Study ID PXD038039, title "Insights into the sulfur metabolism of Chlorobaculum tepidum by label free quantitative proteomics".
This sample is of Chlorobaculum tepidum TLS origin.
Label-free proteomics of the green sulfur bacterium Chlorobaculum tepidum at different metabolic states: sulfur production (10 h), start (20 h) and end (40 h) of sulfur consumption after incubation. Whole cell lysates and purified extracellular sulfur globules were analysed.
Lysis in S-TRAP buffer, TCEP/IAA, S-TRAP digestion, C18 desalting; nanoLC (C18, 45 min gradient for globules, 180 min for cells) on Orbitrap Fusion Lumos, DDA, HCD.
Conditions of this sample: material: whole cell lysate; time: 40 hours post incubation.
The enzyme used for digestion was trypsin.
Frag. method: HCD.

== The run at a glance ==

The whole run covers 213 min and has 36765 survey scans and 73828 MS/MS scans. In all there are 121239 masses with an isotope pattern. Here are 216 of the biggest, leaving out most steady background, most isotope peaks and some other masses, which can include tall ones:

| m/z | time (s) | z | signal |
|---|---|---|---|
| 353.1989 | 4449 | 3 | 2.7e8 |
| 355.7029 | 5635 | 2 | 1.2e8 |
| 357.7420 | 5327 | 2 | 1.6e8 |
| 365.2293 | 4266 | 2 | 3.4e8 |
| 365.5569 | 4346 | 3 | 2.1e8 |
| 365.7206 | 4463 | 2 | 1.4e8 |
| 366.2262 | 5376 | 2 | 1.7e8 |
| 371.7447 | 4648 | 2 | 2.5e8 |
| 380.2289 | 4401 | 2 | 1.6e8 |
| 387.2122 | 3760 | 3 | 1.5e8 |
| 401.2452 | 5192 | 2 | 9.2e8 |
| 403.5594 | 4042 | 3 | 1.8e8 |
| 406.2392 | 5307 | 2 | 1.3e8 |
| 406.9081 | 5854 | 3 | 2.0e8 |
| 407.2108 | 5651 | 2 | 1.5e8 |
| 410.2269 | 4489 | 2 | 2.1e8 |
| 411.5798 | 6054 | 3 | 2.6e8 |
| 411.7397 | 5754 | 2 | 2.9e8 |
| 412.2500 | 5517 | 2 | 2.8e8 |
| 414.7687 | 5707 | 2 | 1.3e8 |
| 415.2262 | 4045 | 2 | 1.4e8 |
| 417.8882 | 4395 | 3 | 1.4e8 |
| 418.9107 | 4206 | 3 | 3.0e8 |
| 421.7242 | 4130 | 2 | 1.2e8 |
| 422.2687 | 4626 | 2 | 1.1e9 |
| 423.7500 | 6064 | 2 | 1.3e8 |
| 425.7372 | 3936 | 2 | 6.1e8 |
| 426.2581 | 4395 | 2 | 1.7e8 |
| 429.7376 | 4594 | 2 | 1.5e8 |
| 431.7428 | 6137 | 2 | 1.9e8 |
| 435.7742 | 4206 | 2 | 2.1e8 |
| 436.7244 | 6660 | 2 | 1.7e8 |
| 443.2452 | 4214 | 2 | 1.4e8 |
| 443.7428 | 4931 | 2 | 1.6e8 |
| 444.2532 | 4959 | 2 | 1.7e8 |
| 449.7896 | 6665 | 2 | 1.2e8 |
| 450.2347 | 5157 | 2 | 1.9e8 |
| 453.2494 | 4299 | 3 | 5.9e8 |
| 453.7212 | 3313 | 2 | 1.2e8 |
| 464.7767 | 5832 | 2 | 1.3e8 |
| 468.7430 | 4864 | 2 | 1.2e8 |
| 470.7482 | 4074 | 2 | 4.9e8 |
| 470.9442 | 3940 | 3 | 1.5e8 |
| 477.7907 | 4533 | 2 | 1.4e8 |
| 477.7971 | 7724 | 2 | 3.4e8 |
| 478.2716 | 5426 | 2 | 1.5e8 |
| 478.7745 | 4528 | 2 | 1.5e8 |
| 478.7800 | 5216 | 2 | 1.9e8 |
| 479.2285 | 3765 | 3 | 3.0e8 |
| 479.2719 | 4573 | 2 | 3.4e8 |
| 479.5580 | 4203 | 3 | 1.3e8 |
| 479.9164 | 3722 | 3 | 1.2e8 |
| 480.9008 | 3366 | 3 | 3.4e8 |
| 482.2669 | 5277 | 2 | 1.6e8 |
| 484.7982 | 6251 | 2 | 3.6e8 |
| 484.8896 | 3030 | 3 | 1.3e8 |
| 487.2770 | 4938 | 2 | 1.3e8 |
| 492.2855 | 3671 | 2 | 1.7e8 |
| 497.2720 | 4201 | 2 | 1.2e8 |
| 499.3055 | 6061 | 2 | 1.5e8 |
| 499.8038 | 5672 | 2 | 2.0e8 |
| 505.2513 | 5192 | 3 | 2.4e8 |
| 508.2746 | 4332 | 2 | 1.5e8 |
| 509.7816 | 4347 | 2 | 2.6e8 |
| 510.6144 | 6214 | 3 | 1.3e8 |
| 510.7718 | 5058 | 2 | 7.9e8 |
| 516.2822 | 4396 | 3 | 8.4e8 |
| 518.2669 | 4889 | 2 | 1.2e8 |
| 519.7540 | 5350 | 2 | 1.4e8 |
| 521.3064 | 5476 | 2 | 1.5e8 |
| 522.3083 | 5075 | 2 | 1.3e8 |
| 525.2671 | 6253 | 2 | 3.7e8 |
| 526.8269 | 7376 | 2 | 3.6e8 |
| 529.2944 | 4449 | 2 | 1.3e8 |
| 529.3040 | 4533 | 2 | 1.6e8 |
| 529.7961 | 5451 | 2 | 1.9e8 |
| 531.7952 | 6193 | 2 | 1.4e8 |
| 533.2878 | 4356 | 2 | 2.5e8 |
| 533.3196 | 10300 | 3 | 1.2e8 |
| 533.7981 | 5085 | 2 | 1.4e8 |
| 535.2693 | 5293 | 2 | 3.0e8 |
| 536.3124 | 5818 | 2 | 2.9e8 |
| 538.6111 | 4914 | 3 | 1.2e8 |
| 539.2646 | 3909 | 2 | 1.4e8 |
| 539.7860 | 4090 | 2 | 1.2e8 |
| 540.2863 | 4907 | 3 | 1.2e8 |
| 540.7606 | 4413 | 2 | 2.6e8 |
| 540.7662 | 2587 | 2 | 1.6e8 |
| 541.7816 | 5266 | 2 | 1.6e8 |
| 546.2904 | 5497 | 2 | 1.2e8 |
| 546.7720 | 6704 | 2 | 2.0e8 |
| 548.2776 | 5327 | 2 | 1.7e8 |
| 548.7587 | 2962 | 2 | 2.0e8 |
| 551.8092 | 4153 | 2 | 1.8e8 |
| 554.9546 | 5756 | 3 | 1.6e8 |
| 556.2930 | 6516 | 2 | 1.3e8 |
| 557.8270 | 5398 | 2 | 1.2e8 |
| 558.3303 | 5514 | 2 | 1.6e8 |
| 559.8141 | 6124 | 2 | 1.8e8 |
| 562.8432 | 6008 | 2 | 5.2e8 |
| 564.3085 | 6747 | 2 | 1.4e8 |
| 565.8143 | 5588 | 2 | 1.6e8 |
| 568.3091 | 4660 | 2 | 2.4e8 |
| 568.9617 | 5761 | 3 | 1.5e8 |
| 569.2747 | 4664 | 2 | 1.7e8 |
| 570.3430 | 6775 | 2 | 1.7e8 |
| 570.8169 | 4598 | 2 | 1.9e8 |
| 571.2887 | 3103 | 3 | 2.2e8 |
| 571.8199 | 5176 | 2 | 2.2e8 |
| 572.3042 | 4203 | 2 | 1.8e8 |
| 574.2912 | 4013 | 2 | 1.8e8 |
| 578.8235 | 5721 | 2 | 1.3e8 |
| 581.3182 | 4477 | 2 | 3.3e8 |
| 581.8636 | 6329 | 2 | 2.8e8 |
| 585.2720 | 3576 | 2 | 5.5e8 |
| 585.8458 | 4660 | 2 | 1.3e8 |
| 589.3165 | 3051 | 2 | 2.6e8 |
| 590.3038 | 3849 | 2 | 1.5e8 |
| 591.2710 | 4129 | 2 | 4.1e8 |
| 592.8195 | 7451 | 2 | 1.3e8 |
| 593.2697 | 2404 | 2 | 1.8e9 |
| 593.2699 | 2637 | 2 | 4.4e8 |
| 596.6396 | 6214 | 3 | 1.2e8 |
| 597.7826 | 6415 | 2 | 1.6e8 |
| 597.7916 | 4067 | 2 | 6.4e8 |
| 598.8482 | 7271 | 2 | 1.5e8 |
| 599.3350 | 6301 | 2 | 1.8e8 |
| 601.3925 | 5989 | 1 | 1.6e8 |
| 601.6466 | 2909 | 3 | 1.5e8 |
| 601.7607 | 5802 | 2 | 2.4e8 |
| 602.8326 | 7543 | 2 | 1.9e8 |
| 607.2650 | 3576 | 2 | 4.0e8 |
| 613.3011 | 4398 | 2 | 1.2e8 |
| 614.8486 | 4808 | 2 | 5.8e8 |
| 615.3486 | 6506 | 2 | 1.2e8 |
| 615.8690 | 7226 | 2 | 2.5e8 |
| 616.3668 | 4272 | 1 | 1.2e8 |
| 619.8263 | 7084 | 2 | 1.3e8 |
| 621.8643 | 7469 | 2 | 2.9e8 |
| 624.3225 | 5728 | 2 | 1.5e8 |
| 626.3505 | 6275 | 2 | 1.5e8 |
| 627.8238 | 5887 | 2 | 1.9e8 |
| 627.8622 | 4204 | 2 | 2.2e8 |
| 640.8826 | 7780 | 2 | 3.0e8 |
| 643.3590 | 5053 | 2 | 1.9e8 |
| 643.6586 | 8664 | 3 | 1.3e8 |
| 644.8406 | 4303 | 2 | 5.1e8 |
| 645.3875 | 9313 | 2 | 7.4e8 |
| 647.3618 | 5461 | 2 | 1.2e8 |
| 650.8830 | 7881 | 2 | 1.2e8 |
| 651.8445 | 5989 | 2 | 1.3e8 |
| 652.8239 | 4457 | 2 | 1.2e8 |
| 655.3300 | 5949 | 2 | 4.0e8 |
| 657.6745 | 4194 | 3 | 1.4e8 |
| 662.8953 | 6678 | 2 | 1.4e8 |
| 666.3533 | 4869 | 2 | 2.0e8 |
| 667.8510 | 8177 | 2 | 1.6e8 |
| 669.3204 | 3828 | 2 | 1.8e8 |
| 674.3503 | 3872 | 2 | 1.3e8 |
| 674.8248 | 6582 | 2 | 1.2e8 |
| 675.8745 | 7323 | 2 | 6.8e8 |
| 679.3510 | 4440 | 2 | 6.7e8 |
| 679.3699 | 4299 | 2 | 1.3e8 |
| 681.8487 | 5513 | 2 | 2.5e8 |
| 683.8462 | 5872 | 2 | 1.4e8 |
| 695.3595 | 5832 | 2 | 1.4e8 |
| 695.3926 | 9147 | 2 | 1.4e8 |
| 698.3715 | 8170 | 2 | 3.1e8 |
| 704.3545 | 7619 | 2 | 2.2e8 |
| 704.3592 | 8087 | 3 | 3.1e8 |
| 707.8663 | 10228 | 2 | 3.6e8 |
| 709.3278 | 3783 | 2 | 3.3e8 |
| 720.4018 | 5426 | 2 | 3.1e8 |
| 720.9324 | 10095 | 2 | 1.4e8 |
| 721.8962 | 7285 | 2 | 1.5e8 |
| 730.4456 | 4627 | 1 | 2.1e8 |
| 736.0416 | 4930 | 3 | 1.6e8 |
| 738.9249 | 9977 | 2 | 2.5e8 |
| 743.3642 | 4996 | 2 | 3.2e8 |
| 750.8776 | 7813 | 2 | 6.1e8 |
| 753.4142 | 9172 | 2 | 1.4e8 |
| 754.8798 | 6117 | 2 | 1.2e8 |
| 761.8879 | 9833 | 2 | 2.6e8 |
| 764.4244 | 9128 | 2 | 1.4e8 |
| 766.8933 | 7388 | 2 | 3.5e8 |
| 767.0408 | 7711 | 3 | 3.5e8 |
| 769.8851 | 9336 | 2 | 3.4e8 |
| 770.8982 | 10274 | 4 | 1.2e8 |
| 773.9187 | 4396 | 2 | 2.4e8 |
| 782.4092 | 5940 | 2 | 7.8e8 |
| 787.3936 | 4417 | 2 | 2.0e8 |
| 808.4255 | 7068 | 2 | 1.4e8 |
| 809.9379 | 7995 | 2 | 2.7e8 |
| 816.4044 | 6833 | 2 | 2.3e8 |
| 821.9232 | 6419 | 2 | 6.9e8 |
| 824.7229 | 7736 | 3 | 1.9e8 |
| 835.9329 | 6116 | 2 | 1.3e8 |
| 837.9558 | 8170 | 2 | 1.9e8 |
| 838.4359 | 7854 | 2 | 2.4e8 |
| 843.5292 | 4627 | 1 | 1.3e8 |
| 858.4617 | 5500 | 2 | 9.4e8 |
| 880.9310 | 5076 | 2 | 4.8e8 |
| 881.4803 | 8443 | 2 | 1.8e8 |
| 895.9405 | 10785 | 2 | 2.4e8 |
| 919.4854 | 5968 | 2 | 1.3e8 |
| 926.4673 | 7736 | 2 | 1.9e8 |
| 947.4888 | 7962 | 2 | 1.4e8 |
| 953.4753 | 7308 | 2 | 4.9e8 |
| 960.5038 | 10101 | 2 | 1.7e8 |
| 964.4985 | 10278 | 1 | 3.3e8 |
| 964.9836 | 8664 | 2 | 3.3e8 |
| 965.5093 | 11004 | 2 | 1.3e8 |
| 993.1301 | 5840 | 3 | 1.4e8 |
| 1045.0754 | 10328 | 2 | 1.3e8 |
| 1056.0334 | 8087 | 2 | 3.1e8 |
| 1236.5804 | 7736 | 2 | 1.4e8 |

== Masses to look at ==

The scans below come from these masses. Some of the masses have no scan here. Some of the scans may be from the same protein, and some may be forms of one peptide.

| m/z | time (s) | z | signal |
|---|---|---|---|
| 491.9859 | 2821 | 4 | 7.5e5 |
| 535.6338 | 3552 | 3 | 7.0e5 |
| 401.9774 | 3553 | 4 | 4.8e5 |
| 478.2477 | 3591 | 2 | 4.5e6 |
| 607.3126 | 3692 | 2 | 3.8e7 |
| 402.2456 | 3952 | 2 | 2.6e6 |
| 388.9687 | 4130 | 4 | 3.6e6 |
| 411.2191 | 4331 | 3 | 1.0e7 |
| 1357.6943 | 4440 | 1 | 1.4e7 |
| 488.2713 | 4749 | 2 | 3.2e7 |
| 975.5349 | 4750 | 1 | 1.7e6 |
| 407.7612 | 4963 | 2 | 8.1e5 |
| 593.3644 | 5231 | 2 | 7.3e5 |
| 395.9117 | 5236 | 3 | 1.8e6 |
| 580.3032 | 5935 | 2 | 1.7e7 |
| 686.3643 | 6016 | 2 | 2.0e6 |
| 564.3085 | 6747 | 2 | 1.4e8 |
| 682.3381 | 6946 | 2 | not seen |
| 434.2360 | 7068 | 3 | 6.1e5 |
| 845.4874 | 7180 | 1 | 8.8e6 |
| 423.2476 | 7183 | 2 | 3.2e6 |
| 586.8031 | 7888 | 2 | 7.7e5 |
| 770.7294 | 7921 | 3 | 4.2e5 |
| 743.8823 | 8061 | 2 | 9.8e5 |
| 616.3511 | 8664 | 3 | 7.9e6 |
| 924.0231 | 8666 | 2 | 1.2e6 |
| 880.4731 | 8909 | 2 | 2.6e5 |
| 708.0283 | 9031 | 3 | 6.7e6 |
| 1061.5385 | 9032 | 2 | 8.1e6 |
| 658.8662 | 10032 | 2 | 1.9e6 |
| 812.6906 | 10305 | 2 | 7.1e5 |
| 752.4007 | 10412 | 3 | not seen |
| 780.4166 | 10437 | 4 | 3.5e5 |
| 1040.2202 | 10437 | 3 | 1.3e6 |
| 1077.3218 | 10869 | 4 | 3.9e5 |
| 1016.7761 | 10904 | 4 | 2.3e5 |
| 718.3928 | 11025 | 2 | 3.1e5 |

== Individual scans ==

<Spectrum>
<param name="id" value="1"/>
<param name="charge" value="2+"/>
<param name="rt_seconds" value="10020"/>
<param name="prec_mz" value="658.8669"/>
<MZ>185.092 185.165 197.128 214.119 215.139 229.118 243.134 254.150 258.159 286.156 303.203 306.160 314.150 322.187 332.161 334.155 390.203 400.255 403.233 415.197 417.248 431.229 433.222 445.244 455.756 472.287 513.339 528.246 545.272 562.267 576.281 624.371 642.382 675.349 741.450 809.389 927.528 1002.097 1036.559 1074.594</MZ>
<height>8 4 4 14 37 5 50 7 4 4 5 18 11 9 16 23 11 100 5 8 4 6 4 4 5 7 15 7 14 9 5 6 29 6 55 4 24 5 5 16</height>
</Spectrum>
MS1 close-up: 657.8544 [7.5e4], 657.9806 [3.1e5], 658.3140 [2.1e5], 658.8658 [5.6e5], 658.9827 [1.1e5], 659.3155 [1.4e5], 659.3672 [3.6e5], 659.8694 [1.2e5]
Peak assignments:
  303.203 y3
  400.255 y4
  513.339 y5
  642.382 y6
  741.450 y7
  927.528 y8
  1074.594 y9
  243.134 b2
  390.203 b3
  576.281 b4
  675.349 b5
  624.371 y6-H2O
  455.756 y8-NH3^2+
  215.139 a2
  229.118 int. VE
  254.150 int. PGV
  258.159 int. WV-CO
  286.156 int. WV
  306.160 int. FW-CO
  334.155 int. FW
  415.197 int. WVE
  433.222 int. FWV
  562.267 int. EFWV
Best candidate: LEFWVEIPGVK (almost certain)

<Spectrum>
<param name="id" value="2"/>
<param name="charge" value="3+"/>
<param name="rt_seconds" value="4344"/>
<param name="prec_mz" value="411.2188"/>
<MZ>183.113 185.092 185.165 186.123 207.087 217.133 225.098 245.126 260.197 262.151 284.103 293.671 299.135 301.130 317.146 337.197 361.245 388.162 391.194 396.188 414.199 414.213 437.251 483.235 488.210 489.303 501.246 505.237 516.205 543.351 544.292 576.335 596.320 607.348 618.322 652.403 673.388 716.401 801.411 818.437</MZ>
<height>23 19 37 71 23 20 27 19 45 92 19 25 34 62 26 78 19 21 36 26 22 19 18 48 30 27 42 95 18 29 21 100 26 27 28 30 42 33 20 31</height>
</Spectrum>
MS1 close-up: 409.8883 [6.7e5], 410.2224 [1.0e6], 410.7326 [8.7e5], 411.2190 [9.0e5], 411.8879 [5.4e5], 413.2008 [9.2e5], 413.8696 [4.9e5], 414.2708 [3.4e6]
Peak assignments:
  262.151 y2
  391.194 y3
  505.237 y4
  618.322 y5
  818.437 y7
  414.213 b3
  501.246 b4
  245.126 y2-NH3
  488.210 y4-NH3
  801.411 y7-NH3
  483.235 b4-H2O
  596.320 b5-H2O
  388.162 int. YHS
Best candidate: IYHSILNESR (almost certain)

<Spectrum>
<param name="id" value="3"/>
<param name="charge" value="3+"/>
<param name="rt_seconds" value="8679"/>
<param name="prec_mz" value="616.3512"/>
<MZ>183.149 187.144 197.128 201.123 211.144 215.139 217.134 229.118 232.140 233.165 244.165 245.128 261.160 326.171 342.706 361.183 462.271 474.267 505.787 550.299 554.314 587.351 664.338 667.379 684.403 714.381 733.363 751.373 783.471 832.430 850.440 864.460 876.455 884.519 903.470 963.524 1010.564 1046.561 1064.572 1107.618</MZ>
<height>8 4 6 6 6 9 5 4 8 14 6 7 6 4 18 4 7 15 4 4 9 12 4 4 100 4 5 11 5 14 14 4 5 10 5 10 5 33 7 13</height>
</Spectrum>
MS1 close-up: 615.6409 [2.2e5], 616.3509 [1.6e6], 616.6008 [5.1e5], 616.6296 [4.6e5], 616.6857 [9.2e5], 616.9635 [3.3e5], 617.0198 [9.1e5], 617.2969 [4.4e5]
Peak assignments:
  232.140 y2
  361.183 y3
  474.267 y4
  587.351 y5
  684.403 y6
  342.706 y6^2+
  783.471 y7
  884.519 y8
  550.299 b5
  664.338 b7
  751.373 b8
  850.440 b9
  963.524 b10
  1064.572 b11
  667.379 y6-NH3
  733.363 b8-H2O
  832.430 b9-H2O
  1046.561 b11-H2O
  183.149 int. PL-CO
  187.144 int. LT-CO
  197.128 int. VP
  201.123 int. TV
  211.144 int. PL
  215.139 int. LT
Best candidate: AVIEHGGSVLTVPLLEGR (almost certain)

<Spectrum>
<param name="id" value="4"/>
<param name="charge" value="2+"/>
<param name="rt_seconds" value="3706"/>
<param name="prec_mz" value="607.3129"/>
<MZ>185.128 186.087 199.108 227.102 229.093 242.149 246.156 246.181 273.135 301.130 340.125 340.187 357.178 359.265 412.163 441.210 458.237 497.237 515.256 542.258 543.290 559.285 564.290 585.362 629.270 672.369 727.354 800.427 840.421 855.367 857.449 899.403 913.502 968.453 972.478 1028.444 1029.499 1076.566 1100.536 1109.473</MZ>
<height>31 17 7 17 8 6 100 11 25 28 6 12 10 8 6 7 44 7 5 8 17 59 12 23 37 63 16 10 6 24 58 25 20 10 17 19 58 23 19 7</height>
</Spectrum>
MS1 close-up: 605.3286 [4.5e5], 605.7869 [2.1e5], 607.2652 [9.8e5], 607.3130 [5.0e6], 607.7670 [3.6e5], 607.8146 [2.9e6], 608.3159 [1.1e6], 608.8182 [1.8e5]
Peak assignments:
  246.156 y2
  458.237 y4
  559.285 y5
  672.369 y6
  800.427 y7
  857.449 y8
  972.478 y9
  1029.499 y10
  515.256 y10^2+
  1100.536 y11
  185.128 b2
  242.149 b3
  357.178 b4
  542.258 b6
  441.210 y4-NH3
  840.421 y8-NH3
  199.108 int. TP
Best candidate: LAGDGQLTPDAR (almost certain)
Probably mixed in: NAEGDYGFNAR [z=2] - b2 186.087, y5 564.290, y6 727.354, y8 899.403, y9 1028.444

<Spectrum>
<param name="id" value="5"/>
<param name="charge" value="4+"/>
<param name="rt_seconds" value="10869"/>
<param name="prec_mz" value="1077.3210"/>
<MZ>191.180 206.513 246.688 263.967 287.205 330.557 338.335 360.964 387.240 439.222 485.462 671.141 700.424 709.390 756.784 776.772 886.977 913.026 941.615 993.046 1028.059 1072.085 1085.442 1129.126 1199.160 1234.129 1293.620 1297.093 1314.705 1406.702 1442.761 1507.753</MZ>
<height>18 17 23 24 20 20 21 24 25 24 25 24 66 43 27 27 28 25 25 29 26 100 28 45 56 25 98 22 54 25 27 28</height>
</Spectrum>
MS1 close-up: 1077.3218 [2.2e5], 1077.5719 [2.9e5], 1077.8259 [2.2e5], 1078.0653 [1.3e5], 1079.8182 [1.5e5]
Peak assignments:
  700.424 y6
  1293.620 y11
  1406.702 y12
  1507.753 y13
  886.977 b16^2+
  993.046 b18^2+
  1072.085 b20^2+
  1314.705 b25^2+
  1028.059 b19-NH3^2+
Best candidate: LKGPNRPVVPEQDRADVLSALASVDAVTLFDDDTPETLIK with an M+1 precursor (about even)

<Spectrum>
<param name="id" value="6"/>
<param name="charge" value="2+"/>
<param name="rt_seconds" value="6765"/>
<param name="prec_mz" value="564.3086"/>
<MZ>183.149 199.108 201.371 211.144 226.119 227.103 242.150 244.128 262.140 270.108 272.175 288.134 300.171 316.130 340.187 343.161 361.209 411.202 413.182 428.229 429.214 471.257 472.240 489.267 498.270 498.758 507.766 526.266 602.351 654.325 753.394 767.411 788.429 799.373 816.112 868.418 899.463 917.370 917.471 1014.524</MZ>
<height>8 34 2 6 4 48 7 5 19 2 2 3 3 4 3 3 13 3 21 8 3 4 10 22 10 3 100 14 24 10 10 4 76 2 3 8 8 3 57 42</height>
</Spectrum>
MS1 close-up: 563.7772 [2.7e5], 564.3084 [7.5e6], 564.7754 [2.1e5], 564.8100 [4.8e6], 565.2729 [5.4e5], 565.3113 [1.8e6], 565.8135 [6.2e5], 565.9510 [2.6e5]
Peak assignments:
  262.140 y2
  361.209 y3
  489.267 y4
  602.351 y5
  788.429 y6
  917.471 y7
  1014.524 y8
  507.766 y8^2+
  211.144 b2
  340.187 b3
  526.266 b4
  767.411 b6
  244.128 y2-H2O
  471.257 y4-H2O
  472.240 y4-NH3
  899.463 y7-H2O
  498.758 y8-H2O^2+
  183.149 a2
  498.270 a4
  199.108 int. PE-CO
  227.103 int. PE
  242.150 int. IQ
  272.175 int. WI-CO
  288.134 int. EW-CO
  300.171 int. WI
  316.130 int. EW
  343.161 int. QVD
  411.202 int. EWI-H2O
  413.182 int. PEW
  428.229 int. WIQ
  429.214 int. EWI
  654.325 int. PEWIQ
  753.394 int. PEWIQV
Best candidate: IPEWIQVDK (almost certain)

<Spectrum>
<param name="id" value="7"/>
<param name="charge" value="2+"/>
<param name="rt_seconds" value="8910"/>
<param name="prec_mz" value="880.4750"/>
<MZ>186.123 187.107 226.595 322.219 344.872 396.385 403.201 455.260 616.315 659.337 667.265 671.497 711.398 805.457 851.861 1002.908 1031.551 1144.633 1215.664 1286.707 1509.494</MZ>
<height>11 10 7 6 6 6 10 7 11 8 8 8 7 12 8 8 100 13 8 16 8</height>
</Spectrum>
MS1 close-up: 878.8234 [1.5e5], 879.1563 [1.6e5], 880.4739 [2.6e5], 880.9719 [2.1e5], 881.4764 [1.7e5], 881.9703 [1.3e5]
Peak assignments:
  805.457 y7
  1031.551 y9
  1144.633 y10
  1215.664 y11
  1286.707 y12
  616.315 b6
  455.260 y4-NH3
  186.123 a2
  403.201 int. LM[+15.9949]AA
Best candidate: NVLM[+15.9949]AAIPEAYVPSIR (highly likely)

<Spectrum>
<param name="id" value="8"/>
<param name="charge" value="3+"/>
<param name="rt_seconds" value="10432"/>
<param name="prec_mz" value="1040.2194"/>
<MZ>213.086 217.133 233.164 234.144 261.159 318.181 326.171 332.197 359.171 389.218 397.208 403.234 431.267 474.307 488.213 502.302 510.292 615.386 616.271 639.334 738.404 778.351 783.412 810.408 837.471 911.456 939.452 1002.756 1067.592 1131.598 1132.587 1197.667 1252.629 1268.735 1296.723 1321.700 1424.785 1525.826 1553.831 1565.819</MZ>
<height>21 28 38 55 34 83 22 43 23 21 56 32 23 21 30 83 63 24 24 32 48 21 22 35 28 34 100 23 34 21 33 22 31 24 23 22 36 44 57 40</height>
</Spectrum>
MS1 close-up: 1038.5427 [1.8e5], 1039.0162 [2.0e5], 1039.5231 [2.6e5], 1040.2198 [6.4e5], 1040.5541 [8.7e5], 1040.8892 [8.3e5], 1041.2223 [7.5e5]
Peak assignments:
  234.144 y2
  397.208 y3
  510.292 y4
  639.334 y5
  738.404 y6
  837.471 y7
  1321.700 y11
  1565.819 y13
  783.412 y13^2+
  1252.629 y21^2+
  318.181 b3
  431.267 b4
  502.302 b5
  615.386 b6
  1197.667 b11
  1296.723 b12
  1424.785 b13
  1553.831 b14
  1132.587 b20-H2O^2+
  474.307 a5
  1268.735 a12
  1525.826 a14
  233.164 int. FL-CO
  261.159 int. FL
  332.197 int. FLA
  359.171 int. PFN
  488.213 int. EPFN
  616.271 int. PFNEQ
Best candidate: AVFLAIPEREAVQEPFNEQLVVELYSK (almost certain)

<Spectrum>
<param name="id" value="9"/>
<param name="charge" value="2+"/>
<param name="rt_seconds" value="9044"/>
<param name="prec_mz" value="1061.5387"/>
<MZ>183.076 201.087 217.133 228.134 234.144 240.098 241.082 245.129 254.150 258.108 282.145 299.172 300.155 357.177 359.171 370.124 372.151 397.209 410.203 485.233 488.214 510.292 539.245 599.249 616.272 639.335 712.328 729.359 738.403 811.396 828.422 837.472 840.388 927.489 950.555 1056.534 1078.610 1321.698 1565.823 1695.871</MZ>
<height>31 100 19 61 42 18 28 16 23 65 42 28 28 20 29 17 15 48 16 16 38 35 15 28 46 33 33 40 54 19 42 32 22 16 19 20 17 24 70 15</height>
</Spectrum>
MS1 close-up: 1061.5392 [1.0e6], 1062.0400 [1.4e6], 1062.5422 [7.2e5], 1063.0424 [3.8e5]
Against scan 8, this peptide measures about 996.57 Da lighter. Recurring here: that scan's y2, y3, y4, y5, y6, y7, y11 and y13. Shifted by that mass: that scan's b12 to 300.155 (b3 here).
Peak assignments:
  234.144 y2
  397.209 y3
  510.292 y4
  639.335 y5
  738.403 y6
  837.472 y7
  950.555 y8
  1078.610 y9
  1321.698 y11
  1565.823 y13
  201.087 b2
  300.155 b3
  183.076 b2-H2O
  282.145 b3-H2O
  410.203 b4-H2O
  539.245 b5-H2O
  217.133 int. PF-CO
  228.134 int. VQ
  240.098 int. QE-H2O
  245.129 int. PF
  258.108 int. QE
  299.172 int. AVQ
  357.177 int. VQE
  359.171 int. PFN
  372.151 int. NEQ
  485.233 int. NEQL
  488.214 int. EPFN
  616.272 int. PFNEQ
  729.359 int. PFNEQL
Best candidate: EAVQEPFNEQLVVELYSK (almost certain)

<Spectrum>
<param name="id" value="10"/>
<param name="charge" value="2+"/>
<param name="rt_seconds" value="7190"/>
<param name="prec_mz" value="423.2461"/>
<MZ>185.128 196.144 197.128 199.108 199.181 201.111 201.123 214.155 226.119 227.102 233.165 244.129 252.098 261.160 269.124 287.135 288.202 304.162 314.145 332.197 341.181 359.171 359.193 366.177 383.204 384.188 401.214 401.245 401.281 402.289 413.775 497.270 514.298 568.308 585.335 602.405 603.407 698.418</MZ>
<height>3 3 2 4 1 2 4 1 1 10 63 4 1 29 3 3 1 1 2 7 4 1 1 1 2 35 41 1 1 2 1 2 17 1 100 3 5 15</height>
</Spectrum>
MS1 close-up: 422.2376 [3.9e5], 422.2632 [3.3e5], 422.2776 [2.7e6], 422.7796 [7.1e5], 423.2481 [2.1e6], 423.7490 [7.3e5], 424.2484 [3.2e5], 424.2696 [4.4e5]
Peak assignments:
  304.162 y2
  401.214 y3
  514.298 y4
  585.335 y5
  698.418 y6
  261.160 b2
  332.197 b3
  287.135 y2-NH3
  383.204 y3-H2O
  384.188 y3-NH3
  497.270 y4-NH3
  568.308 y5-NH3
  233.165 a2
  185.128 int. LA
  199.108 int. PE-CO
  227.102 int. PE
Best candidate: FLAIPER (almost certain)

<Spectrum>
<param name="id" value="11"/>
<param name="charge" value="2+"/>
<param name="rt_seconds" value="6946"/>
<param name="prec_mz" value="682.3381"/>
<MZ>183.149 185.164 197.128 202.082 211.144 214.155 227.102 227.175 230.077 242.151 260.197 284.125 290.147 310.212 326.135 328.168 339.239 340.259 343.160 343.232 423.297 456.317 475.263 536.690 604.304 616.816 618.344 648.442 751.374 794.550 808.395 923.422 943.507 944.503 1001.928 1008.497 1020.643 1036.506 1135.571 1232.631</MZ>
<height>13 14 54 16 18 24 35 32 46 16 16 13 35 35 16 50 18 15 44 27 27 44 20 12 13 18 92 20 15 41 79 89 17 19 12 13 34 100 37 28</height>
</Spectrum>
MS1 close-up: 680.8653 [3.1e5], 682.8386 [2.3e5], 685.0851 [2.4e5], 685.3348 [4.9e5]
Peak assignments:
  475.263 y4
  604.304 y5
  751.374 y6
  808.395 y7
  923.422 y8
  1036.506 y9
  1135.571 y10
  1232.631 y11
  616.816 y11^2+
  328.168 b3
  310.212 int. PVL
Best candidate: MPVLDGFETAQR (almost certain)

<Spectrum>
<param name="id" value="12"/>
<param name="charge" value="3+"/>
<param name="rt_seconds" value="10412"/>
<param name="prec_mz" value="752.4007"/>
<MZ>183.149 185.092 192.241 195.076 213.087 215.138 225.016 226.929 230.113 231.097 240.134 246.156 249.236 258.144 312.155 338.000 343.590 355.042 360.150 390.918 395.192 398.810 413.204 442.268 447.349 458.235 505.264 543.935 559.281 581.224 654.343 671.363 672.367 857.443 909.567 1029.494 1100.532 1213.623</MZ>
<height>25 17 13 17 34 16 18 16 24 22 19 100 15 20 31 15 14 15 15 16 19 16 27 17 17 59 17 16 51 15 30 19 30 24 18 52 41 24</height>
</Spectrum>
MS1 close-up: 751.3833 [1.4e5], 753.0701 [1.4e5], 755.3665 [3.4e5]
Compared with scan 4, the neutral mass is about 1041.57 Da heavier. Shared peaks include that scan's y2, y4, y8, y10 and y11.
Peak assignments:
  246.156 y2
  458.235 y4
  857.443 y8
  1029.494 y10
  1100.532 y11
  1213.623 y12
  671.363 y13^2+
  231.097 b2
  559.281 b5
  672.367 b6
  213.087 b2-H2O
  312.155 b3-H2O
  413.204 b4-H2O
  654.343 b6-H2O
  215.138 int. LT
  230.113 int. TQ
  240.134 int. EK-H2O
  258.144 int. EK
  442.268 int. VTQL
Best candidate: ETVTQLLEKLAGDGQLTPDAR (almost certain)

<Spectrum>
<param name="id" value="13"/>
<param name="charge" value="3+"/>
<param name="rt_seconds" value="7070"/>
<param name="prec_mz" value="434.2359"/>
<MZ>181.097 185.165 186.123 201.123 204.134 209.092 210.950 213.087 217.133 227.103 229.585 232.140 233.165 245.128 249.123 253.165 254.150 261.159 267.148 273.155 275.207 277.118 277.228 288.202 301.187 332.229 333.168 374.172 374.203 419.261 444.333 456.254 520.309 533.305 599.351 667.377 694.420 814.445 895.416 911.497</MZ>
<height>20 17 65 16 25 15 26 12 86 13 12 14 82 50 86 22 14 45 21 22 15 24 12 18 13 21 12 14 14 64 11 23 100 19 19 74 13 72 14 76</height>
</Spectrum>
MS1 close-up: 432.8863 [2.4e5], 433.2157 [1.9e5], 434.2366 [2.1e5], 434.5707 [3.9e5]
Peak assignments:
  275.207 y2
  332.229 y3
  419.261 y4
  520.309 y5
  667.377 y6
  814.445 y7
  911.497 y8
  456.254 y8^2+
  261.159 b2
  233.165 a2
  186.123 int. GK
  209.092 int. EP-H2O
  217.133 int. PF-CO
  227.103 int. EP
  245.128 int. PF
  249.123 int. FT
  273.155 int. SGK
  277.118 int. FE
  374.172 int. FEP
  374.203 int. TSGK
Best candidate: IFEPFFTSGKK (almost certain)

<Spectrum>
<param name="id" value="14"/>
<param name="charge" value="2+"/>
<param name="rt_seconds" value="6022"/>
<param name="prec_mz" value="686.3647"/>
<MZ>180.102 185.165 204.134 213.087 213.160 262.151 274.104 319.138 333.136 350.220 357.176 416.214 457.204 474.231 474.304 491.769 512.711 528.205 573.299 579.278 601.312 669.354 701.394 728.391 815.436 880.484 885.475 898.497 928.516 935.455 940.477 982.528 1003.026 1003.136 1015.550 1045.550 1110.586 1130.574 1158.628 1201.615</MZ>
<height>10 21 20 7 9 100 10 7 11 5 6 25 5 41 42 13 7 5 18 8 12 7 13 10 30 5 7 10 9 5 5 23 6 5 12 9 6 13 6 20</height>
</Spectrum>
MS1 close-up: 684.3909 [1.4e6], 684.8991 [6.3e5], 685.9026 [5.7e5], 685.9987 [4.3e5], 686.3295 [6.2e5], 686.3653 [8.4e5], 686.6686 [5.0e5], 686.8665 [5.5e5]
Peak assignments:
  262.151 y2
  474.231 y4
  573.299 y5
  701.394 y6
  815.436 y7
  928.516 y8
  1015.550 y9
  1130.574 y10
  1201.615 y11
  601.312 y11^2+
  357.176 b4
  898.497 b9
  1110.586 b11
  457.204 y4-NH3
  880.484 b9-H2O
  213.087 int. PD
  274.104 int. ADS
Best candidate: AVADSLNKVPDSR (almost certain)

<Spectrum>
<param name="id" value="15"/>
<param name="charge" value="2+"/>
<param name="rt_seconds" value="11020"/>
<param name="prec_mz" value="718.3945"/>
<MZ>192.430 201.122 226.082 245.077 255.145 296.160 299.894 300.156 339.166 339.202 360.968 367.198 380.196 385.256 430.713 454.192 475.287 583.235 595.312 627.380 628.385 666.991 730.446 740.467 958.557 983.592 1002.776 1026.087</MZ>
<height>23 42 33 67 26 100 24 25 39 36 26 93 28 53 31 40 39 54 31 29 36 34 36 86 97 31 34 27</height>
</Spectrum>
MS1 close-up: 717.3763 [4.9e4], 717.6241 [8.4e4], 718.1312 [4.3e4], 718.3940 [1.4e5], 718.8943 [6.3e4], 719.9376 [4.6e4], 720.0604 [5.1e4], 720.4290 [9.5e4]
Peak assignments:
  385.256 y3
  627.380 y5
  740.467 y6
  226.082 b2
  339.166 b3
  454.192 b4
  583.235 b5
  255.145 y2-NH3
Best candidate: [-17.0265]-QNLDEILLELPR (almost certain)

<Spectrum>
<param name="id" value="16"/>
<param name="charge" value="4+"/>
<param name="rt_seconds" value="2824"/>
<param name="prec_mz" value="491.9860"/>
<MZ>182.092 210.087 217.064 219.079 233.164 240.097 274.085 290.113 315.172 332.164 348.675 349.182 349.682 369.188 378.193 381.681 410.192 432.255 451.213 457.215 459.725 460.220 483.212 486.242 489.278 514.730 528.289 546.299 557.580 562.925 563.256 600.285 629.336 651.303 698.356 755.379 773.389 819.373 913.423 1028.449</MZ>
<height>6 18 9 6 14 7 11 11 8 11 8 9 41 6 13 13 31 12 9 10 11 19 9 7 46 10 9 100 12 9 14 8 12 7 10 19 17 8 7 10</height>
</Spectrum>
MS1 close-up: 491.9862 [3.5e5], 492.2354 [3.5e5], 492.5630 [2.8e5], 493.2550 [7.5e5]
Peak assignments:
  349.182 y3
  486.242 y4
  600.285 y5
  913.423 y8
  457.215 y8^2+
  1028.449 y9
  514.730 y9^2+
  651.303 y11-H2O^2+
  233.164 a2
Best candidate: LFQQEYKN[+0.9840]GQQNHSSR (more likely than not)

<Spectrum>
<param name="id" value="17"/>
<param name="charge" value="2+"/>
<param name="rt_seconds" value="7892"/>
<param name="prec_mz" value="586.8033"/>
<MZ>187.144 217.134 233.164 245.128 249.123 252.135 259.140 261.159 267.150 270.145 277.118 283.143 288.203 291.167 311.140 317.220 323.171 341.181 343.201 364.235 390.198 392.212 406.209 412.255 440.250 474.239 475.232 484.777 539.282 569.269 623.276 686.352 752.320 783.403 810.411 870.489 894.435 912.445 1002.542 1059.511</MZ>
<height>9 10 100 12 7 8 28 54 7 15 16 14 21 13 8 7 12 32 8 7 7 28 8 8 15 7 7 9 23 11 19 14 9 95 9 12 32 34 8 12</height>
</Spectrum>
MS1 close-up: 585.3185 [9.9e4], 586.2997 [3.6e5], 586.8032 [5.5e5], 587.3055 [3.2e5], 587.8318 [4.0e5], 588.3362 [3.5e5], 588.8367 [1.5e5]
Relative to scan 13, the neutral mass is about 128.09 Da lighter. The peaks in common include scan 13's b2. Moved by the same mass: that scan's y4 to 291.167 (y3 here), y5 to 392.212 (y4 here), y6 to 539.282 (y5 here), y7 to 686.352 (y6 here), y8 to 783.403 (y7 here).
Peak assignments:
  291.167 y3
  392.212 y4
  539.282 y5
  270.145 y5^2+
  686.352 y6
  783.403 y7
  912.445 y8
  1059.511 y9
  261.159 b2
  390.198 b3
  894.435 y8-H2O
  233.164 a2
  217.134 int. PF-CO
  245.128 int. PF
  249.123 int. FT
  277.118 int. FE
Best candidate: IFEPFFTSGK (almost certain)

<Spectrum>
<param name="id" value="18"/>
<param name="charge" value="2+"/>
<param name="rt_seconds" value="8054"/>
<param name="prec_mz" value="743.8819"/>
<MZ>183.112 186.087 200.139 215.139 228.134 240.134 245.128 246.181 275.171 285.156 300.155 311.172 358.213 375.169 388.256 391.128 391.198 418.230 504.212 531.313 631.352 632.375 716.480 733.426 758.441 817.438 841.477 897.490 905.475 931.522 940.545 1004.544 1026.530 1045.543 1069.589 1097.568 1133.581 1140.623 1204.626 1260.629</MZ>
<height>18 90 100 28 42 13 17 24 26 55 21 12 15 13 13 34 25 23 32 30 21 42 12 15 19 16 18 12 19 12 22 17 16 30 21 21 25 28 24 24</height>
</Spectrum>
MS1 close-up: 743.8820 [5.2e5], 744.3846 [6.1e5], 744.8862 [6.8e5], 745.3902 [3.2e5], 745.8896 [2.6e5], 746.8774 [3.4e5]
Peak assignments:
  275.171 y3
  388.256 y4
  632.375 y6
  733.426 y7
  228.134 b2
  391.198 b3
  358.213 y7-H2O^2+
  200.139 a2
Best candidate: NLYAEYTPFLAGK (almost certain)

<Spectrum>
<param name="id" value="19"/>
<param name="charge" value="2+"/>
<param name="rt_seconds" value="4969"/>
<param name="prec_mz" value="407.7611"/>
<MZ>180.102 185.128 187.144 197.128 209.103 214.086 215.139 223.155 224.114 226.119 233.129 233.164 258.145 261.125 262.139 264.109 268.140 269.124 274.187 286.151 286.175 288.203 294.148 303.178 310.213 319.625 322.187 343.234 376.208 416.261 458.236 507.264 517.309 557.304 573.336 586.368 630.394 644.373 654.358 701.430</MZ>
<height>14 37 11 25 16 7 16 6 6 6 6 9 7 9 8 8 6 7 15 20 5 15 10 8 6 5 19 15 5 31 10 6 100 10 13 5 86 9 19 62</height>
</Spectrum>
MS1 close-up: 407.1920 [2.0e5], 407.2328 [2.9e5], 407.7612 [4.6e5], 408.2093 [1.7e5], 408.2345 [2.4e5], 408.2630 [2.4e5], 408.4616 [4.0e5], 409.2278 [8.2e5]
Peak assignments:
  303.178 y2
  416.261 y3
  517.309 y4
  630.394 y5
  701.430 y6
  185.128 b2
  286.151 y2-NH3
  187.144 int. IT-CO
  197.128 int. IT-H2O
  215.139 int. IT
  286.175 int. AIT
Best candidate: LAITIQR (almost certain)

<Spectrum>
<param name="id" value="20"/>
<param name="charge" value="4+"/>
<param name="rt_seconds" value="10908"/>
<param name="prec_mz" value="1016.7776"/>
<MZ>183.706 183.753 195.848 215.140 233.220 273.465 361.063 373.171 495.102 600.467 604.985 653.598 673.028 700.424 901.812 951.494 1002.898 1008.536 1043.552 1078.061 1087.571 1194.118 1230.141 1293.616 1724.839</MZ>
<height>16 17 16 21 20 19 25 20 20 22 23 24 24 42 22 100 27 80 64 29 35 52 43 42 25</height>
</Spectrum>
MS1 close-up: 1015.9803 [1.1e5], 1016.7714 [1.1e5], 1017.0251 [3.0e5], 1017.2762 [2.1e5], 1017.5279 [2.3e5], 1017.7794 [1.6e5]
Peak assignments:
  700.424 y6
  1293.616 y11
  951.494 b18^2+
  1043.552 b20^2+
  1194.118 b23^2+
  1078.061 b21-H2O^2+
  373.171 int. ASVD
Best candidate: GPNRPVVPEQDRADVLSALASVDAVTLFDDDTPETLIK (about even)

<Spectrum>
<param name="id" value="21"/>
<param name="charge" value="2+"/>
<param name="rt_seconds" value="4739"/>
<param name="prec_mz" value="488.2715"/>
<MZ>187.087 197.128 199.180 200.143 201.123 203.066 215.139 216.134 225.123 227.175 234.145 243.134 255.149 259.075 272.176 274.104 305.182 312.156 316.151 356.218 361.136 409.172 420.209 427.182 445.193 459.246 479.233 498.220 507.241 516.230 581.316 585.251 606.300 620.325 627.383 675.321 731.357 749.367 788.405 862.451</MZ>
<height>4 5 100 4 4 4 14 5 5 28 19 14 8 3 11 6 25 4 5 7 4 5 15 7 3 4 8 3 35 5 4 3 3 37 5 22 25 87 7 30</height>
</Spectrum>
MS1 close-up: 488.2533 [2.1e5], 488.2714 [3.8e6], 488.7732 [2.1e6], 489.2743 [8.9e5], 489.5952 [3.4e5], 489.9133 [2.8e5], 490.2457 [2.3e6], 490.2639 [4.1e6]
Peak assignments:
  234.145 y2
  305.182 y3
  420.209 y4
  507.241 y5
  620.325 y6
  749.367 y7
  862.451 y8
  227.175 b2
  356.218 b3
  216.134 y2-H2O
  731.357 y7-H2O
  199.180 a2
  201.123 int. LS
  203.066 int. SD
  215.139 int. LE-CO
  225.123 int. LE-H2O
  243.134 int. LE
  274.104 int. SDA
  316.151 int. LSD
  361.136 int. SDAS
  445.193 int. ELSD
Best candidate: LLELSDASK (almost certain)

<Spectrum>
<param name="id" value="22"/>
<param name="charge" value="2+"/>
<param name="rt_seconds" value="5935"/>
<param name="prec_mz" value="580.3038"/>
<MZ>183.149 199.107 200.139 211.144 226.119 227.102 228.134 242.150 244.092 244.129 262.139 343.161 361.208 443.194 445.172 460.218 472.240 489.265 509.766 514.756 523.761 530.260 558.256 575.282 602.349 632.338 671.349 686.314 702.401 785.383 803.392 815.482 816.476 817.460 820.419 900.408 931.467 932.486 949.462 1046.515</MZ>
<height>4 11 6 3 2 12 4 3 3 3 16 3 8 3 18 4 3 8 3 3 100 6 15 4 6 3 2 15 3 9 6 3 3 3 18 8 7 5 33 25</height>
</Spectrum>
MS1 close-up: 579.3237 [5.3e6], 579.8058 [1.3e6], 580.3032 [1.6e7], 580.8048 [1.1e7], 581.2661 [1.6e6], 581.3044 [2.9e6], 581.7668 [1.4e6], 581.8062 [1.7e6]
Against scan 6, this peptide measures about 31.99 Da heavier. The peaks in common include scan 6's b2, y2, y3, y4 and y5. Moved by the same mass, divided by the ion's charge: scan 6's b4 to 558.256, y6 to 820.419, y7 to 949.462, y8 to 1046.515, y8^2+ to 523.761.
Peak assignments:
  262.139 y2
  361.208 y3
  489.265 y4
  602.349 y5
  820.419 y6
  949.462 y7
  1046.515 y8
  523.761 y8^2+
  211.144 b2
  558.256 b4
  244.129 y2-H2O
  472.240 y4-NH3
  803.392 y6-NH3
  514.756 y8-H2O^2+
  183.149 a2
  530.260 a4
  199.107 int. PE-CO
  200.139 int. QV-CO
  227.102 int. PE
  228.134 int. QV
  242.150 int. IQ
  343.161 int. QVD
  445.172 int. PEW[+31.9898]
  460.218 int. W[+31.9898]IQ
  686.314 int. PEW[+31.9898]IQ
  785.383 int. PEW[+31.9898]IQV
Best candidate: IPEW[+31.9898]IQVDK (highly likely)

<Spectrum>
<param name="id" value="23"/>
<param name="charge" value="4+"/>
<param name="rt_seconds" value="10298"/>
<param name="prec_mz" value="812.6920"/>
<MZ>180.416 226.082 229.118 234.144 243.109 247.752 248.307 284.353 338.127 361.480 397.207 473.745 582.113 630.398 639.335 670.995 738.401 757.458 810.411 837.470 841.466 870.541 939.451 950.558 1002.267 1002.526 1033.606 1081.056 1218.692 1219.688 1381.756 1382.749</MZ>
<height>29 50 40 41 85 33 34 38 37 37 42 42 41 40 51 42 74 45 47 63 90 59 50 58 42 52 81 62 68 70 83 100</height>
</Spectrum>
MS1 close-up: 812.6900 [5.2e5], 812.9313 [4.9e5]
Peak assignments:
  234.144 y2
  397.207 y3
  639.335 y5
  738.401 y6
  837.470 y7
  950.558 y8
  630.398 b6
  841.466 b15^2+
Best candidate: KAVFLAIPEREAVQEPFNEQLVVELYSK with an M+1 precursor (highly likely)

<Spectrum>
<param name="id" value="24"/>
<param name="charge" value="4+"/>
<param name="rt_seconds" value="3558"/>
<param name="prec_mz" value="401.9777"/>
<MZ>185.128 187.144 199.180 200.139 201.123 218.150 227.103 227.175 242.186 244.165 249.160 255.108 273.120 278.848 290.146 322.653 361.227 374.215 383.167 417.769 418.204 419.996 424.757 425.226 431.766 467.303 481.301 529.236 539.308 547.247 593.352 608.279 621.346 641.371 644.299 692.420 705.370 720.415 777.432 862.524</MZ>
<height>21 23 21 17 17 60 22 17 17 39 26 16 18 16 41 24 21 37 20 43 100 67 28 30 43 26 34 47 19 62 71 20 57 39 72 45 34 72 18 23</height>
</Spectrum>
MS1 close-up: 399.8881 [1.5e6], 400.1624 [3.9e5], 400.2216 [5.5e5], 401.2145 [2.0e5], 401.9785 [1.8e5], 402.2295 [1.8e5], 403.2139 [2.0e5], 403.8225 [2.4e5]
Peak assignments:
  290.146 y2
  418.204 y3
  547.247 y4
  644.299 y5
  322.653 y5^2+
  242.186 b2
  862.524 b8
  431.766 b8^2+
  481.301 b9^2+
  273.120 y2-NH3
  529.236 y4-H2O
  425.226 int. GPNR
Best candidate: LKGPNRPVVPEQDR (highly likely)

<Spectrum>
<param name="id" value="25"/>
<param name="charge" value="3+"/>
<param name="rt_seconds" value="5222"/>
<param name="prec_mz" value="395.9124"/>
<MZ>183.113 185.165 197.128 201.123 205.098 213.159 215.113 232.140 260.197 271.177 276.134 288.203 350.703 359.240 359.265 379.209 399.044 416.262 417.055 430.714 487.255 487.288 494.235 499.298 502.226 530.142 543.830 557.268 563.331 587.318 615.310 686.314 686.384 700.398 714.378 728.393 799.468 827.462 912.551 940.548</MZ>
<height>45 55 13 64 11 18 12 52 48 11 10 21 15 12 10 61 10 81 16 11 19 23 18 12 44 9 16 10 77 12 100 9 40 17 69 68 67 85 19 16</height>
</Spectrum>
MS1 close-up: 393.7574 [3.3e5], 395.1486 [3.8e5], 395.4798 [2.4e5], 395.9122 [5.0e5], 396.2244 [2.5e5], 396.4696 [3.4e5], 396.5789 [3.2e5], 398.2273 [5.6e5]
Peak assignments:
  260.197 y2
  359.265 y3
  487.288 y8^2+
  543.830 y9^2+
  213.159 b2
  714.378 b6
  827.462 b7
  185.165 a2
  686.384 a6
  799.468 a7
  502.226 int. TRDE
Best candidate: VLTRDEIVLK (almost certain)

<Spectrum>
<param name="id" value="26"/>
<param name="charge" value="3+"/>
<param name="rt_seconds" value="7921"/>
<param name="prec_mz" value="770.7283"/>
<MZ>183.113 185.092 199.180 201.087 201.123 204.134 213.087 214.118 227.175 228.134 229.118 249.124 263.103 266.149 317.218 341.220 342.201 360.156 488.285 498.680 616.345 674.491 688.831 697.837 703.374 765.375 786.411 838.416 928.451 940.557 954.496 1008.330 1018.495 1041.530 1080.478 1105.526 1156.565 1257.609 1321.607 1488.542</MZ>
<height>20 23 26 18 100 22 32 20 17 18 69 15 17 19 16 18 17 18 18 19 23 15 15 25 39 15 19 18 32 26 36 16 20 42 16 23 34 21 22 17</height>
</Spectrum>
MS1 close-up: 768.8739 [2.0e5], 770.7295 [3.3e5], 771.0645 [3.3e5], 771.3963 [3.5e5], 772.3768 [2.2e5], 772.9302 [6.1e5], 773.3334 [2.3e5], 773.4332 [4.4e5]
Peak assignments:
  488.285 y4
  616.345 y5
  703.374 y6
  1018.495 y9
  1105.526 y10
  1321.607 y12
  928.451 y17^2+
  1041.530 y19^2+
  229.118 b2
  342.201 b3
  786.411 y7-CH4SO
  954.496 y9-CH4SO
  1156.565 y11-CH4SO
  1257.609 y12-CH4SO
  201.123 a2
  185.092 int. SP
  199.180 int. LI-CO
  214.118 int. NV
  227.175 int. LI
  228.134 int. IN
  341.220 int. LIN
Best candidate: EVLINVLAHTDSPAM[+15.9949]SQALER (highly likely)

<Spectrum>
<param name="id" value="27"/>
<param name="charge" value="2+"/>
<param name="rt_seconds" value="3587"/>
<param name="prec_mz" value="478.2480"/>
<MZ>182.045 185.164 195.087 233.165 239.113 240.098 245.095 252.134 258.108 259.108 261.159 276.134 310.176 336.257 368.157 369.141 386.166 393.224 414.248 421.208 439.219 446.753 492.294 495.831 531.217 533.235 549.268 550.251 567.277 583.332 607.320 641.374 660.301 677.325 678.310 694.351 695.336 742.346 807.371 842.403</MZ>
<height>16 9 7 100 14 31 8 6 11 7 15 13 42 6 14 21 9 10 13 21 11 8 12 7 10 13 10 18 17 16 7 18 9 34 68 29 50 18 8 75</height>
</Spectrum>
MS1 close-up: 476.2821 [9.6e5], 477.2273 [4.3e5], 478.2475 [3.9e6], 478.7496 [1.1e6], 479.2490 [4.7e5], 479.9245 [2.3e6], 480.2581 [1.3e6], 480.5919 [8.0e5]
Peak assignments:
  310.176 y2
  439.219 y3
  567.277 y4
  695.336 y5
  842.403 y6
  261.159 b2
  421.208 y3-H2O
  549.268 y4-H2O
  550.251 y4-NH3
  677.325 y5-H2O
  678.310 y5-NH3
  233.165 a2
  240.098 int. QE-H2O
  258.108 int. QE
  276.134 int. FQ
  368.157 int. QQE-H2O
  386.166 int. QQE
  533.235 int. FQQE
Best candidate: LFQQEYK (almost certain)

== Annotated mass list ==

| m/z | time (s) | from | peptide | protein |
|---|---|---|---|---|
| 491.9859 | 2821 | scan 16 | LFQQEYKN[+0.9840]GQQNHSSR (uncertain) | chorismate mutase (Q8KAD9), if the peptide is right |
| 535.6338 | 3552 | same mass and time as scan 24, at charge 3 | LKGPNRPVVPEQDR | D-glycero-beta-D-manno-heptose 1-phosphate adenylyltransferase (Q8KFW1) |
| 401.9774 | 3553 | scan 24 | LKGPNRPVVPEQDR | D-glycero-beta-D-manno-heptose 1-phosphate adenylyltransferase (Q8KFW1) |
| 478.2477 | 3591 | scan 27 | LFQQEYK | chorismate mutase (Q8KAD9) |
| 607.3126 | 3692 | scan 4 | LAGDGQLTPDAR | Uncharacterized protein (Q8KBS2) |
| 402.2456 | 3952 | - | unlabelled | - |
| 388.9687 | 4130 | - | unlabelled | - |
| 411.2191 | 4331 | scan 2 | IYHSILNESR | chorismate mutase (Q8KAD9) |
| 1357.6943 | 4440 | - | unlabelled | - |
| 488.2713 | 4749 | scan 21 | LLELSDASK | Uncharacterized protein (Q8KBS2) |
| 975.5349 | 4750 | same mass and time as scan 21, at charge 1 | LLELSDASK | Uncharacterized protein (Q8KBS2) |
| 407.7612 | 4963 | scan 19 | LAITIQR | histidine kinase (Q8KCQ5) |
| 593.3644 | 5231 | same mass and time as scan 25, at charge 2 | VLTRDEIVLK | D-glycero-beta-D-manno-heptose 1-phosphate adenylyltransferase (Q8KFW1) |
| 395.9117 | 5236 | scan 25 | VLTRDEIVLK | D-glycero-beta-D-manno-heptose 1-phosphate adenylyltransferase (Q8KFW1) |
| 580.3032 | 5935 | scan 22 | IPEW[+31.9898]IQVDK | rpsD |
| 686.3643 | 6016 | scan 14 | AVADSLNKVPDSR | rpsD |
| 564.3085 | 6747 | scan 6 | IPEWIQVDK | rpsD |
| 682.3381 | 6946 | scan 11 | MPVLDGFETAQR | histidine kinase (Q8KCQ5) |
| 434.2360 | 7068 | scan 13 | IFEPFFTSGKK | histidine kinase (Q8KCQ5) |
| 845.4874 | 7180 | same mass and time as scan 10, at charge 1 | FLAIPER | rpsD |
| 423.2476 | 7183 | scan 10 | FLAIPER | rpsD |
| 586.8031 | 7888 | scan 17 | IFEPFFTSGK | histidine kinase (Q8KCQ5) |
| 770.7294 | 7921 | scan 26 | EVLINVLAHTDSPAM[+15.9949]SQALER | chorismate mutase (Q8KAD9) |
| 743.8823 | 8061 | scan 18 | NLYAEYTPFLAGK | histidine kinase (Q8KCQ5) |
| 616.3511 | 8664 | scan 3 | AVIEHGGSVLTVPLLEGR | D-glycero-beta-D-manno-heptose 1-phosphate adenylyltransferase (Q8KFW1) |
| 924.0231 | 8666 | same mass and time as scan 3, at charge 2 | AVIEHGGSVLTVPLLEGR | D-glycero-beta-D-manno-heptose 1-phosphate adenylyltransferase (Q8KFW1) |
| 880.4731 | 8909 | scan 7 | NVLM[+15.9949]AAIPEAYVPSIR | histidine kinase (Q8KCQ5) |
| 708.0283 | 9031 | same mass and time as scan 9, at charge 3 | EAVQEPFNEQLVVELYSK | rpsD |
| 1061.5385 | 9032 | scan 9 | EAVQEPFNEQLVVELYSK | rpsD |
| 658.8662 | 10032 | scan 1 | LEFWVEIPGVK | Uncharacterized protein (Q8KBS2) |
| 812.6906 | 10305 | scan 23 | KAVFLAIPEREAVQEPFNEQLVVELYSK with an M+1 precursor | rpsD |
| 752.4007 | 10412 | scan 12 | ETVTQLLEKLAGDGQLTPDAR | Uncharacterized protein (Q8KBS2) |
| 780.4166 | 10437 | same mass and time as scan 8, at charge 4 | AVFLAIPEREAVQEPFNEQLVVELYSK | rpsD |
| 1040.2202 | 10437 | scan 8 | AVFLAIPEREAVQEPFNEQLVVELYSK | rpsD |
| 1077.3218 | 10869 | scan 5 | LKGPNRPVVPEQDRADVLSALASVDAVTLFDDDTPETLIK with an M+1 precursor (uncertain) | D-glycero-beta-D-manno-heptose 1-phosphate adenylyltransferase (Q8KFW1), if the peptide is right |
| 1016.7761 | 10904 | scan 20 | GPNRPVVPEQDRADVLSALASVDAVTLFDDDTPETLIK (uncertain) | D-glycero-beta-D-manno-heptose 1-phosphate adenylyltransferase (Q8KFW1), if the peptide is right |
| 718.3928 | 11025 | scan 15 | [-17.0265]-QNLDEILLELPR | histidine kinase (Q8KCQ5) |

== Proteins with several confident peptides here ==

- Scans 1, 4, 12 and 21: 4 peptides of Uncharacterized protein (CT1711, Q8KBS2). These scans cover residues 10-18 and 23-54 of its 152 residues.
- Scans 2, 26 and 27: 3 peptides of chorismate mutase (CT2224, Q8KAD9). These scans cover residues 62-99 of its 108 residues. Scan 16 may belong here too.
- Scans 3, 24 and 25: 3 peptides of D-glycero-beta-D-manno-heptose 1-phosphate adenylyltransferase (CT0209, Q8KFW1). These scans cover residues 5-14, 66-79 and 128-145 of its 165 residues. Scans 5 and 20 may belong here too.
- Scans 6, 8, 9, 10, 14, 22 and 23: 6 peptides of Small ribosomal subunit protein uS4 (rpsD, P59129). These scans cover residues 151-172 and 176-203 of its 203 residues.
- Scans 7, 11, 13, 15, 17, 18 and 19: 7 peptides of histidine kinase (CT1358, Q8KCQ5). These scans cover residues 196-207, 327-333, 357-367, 418-446 and 609-620 of its 681 residues.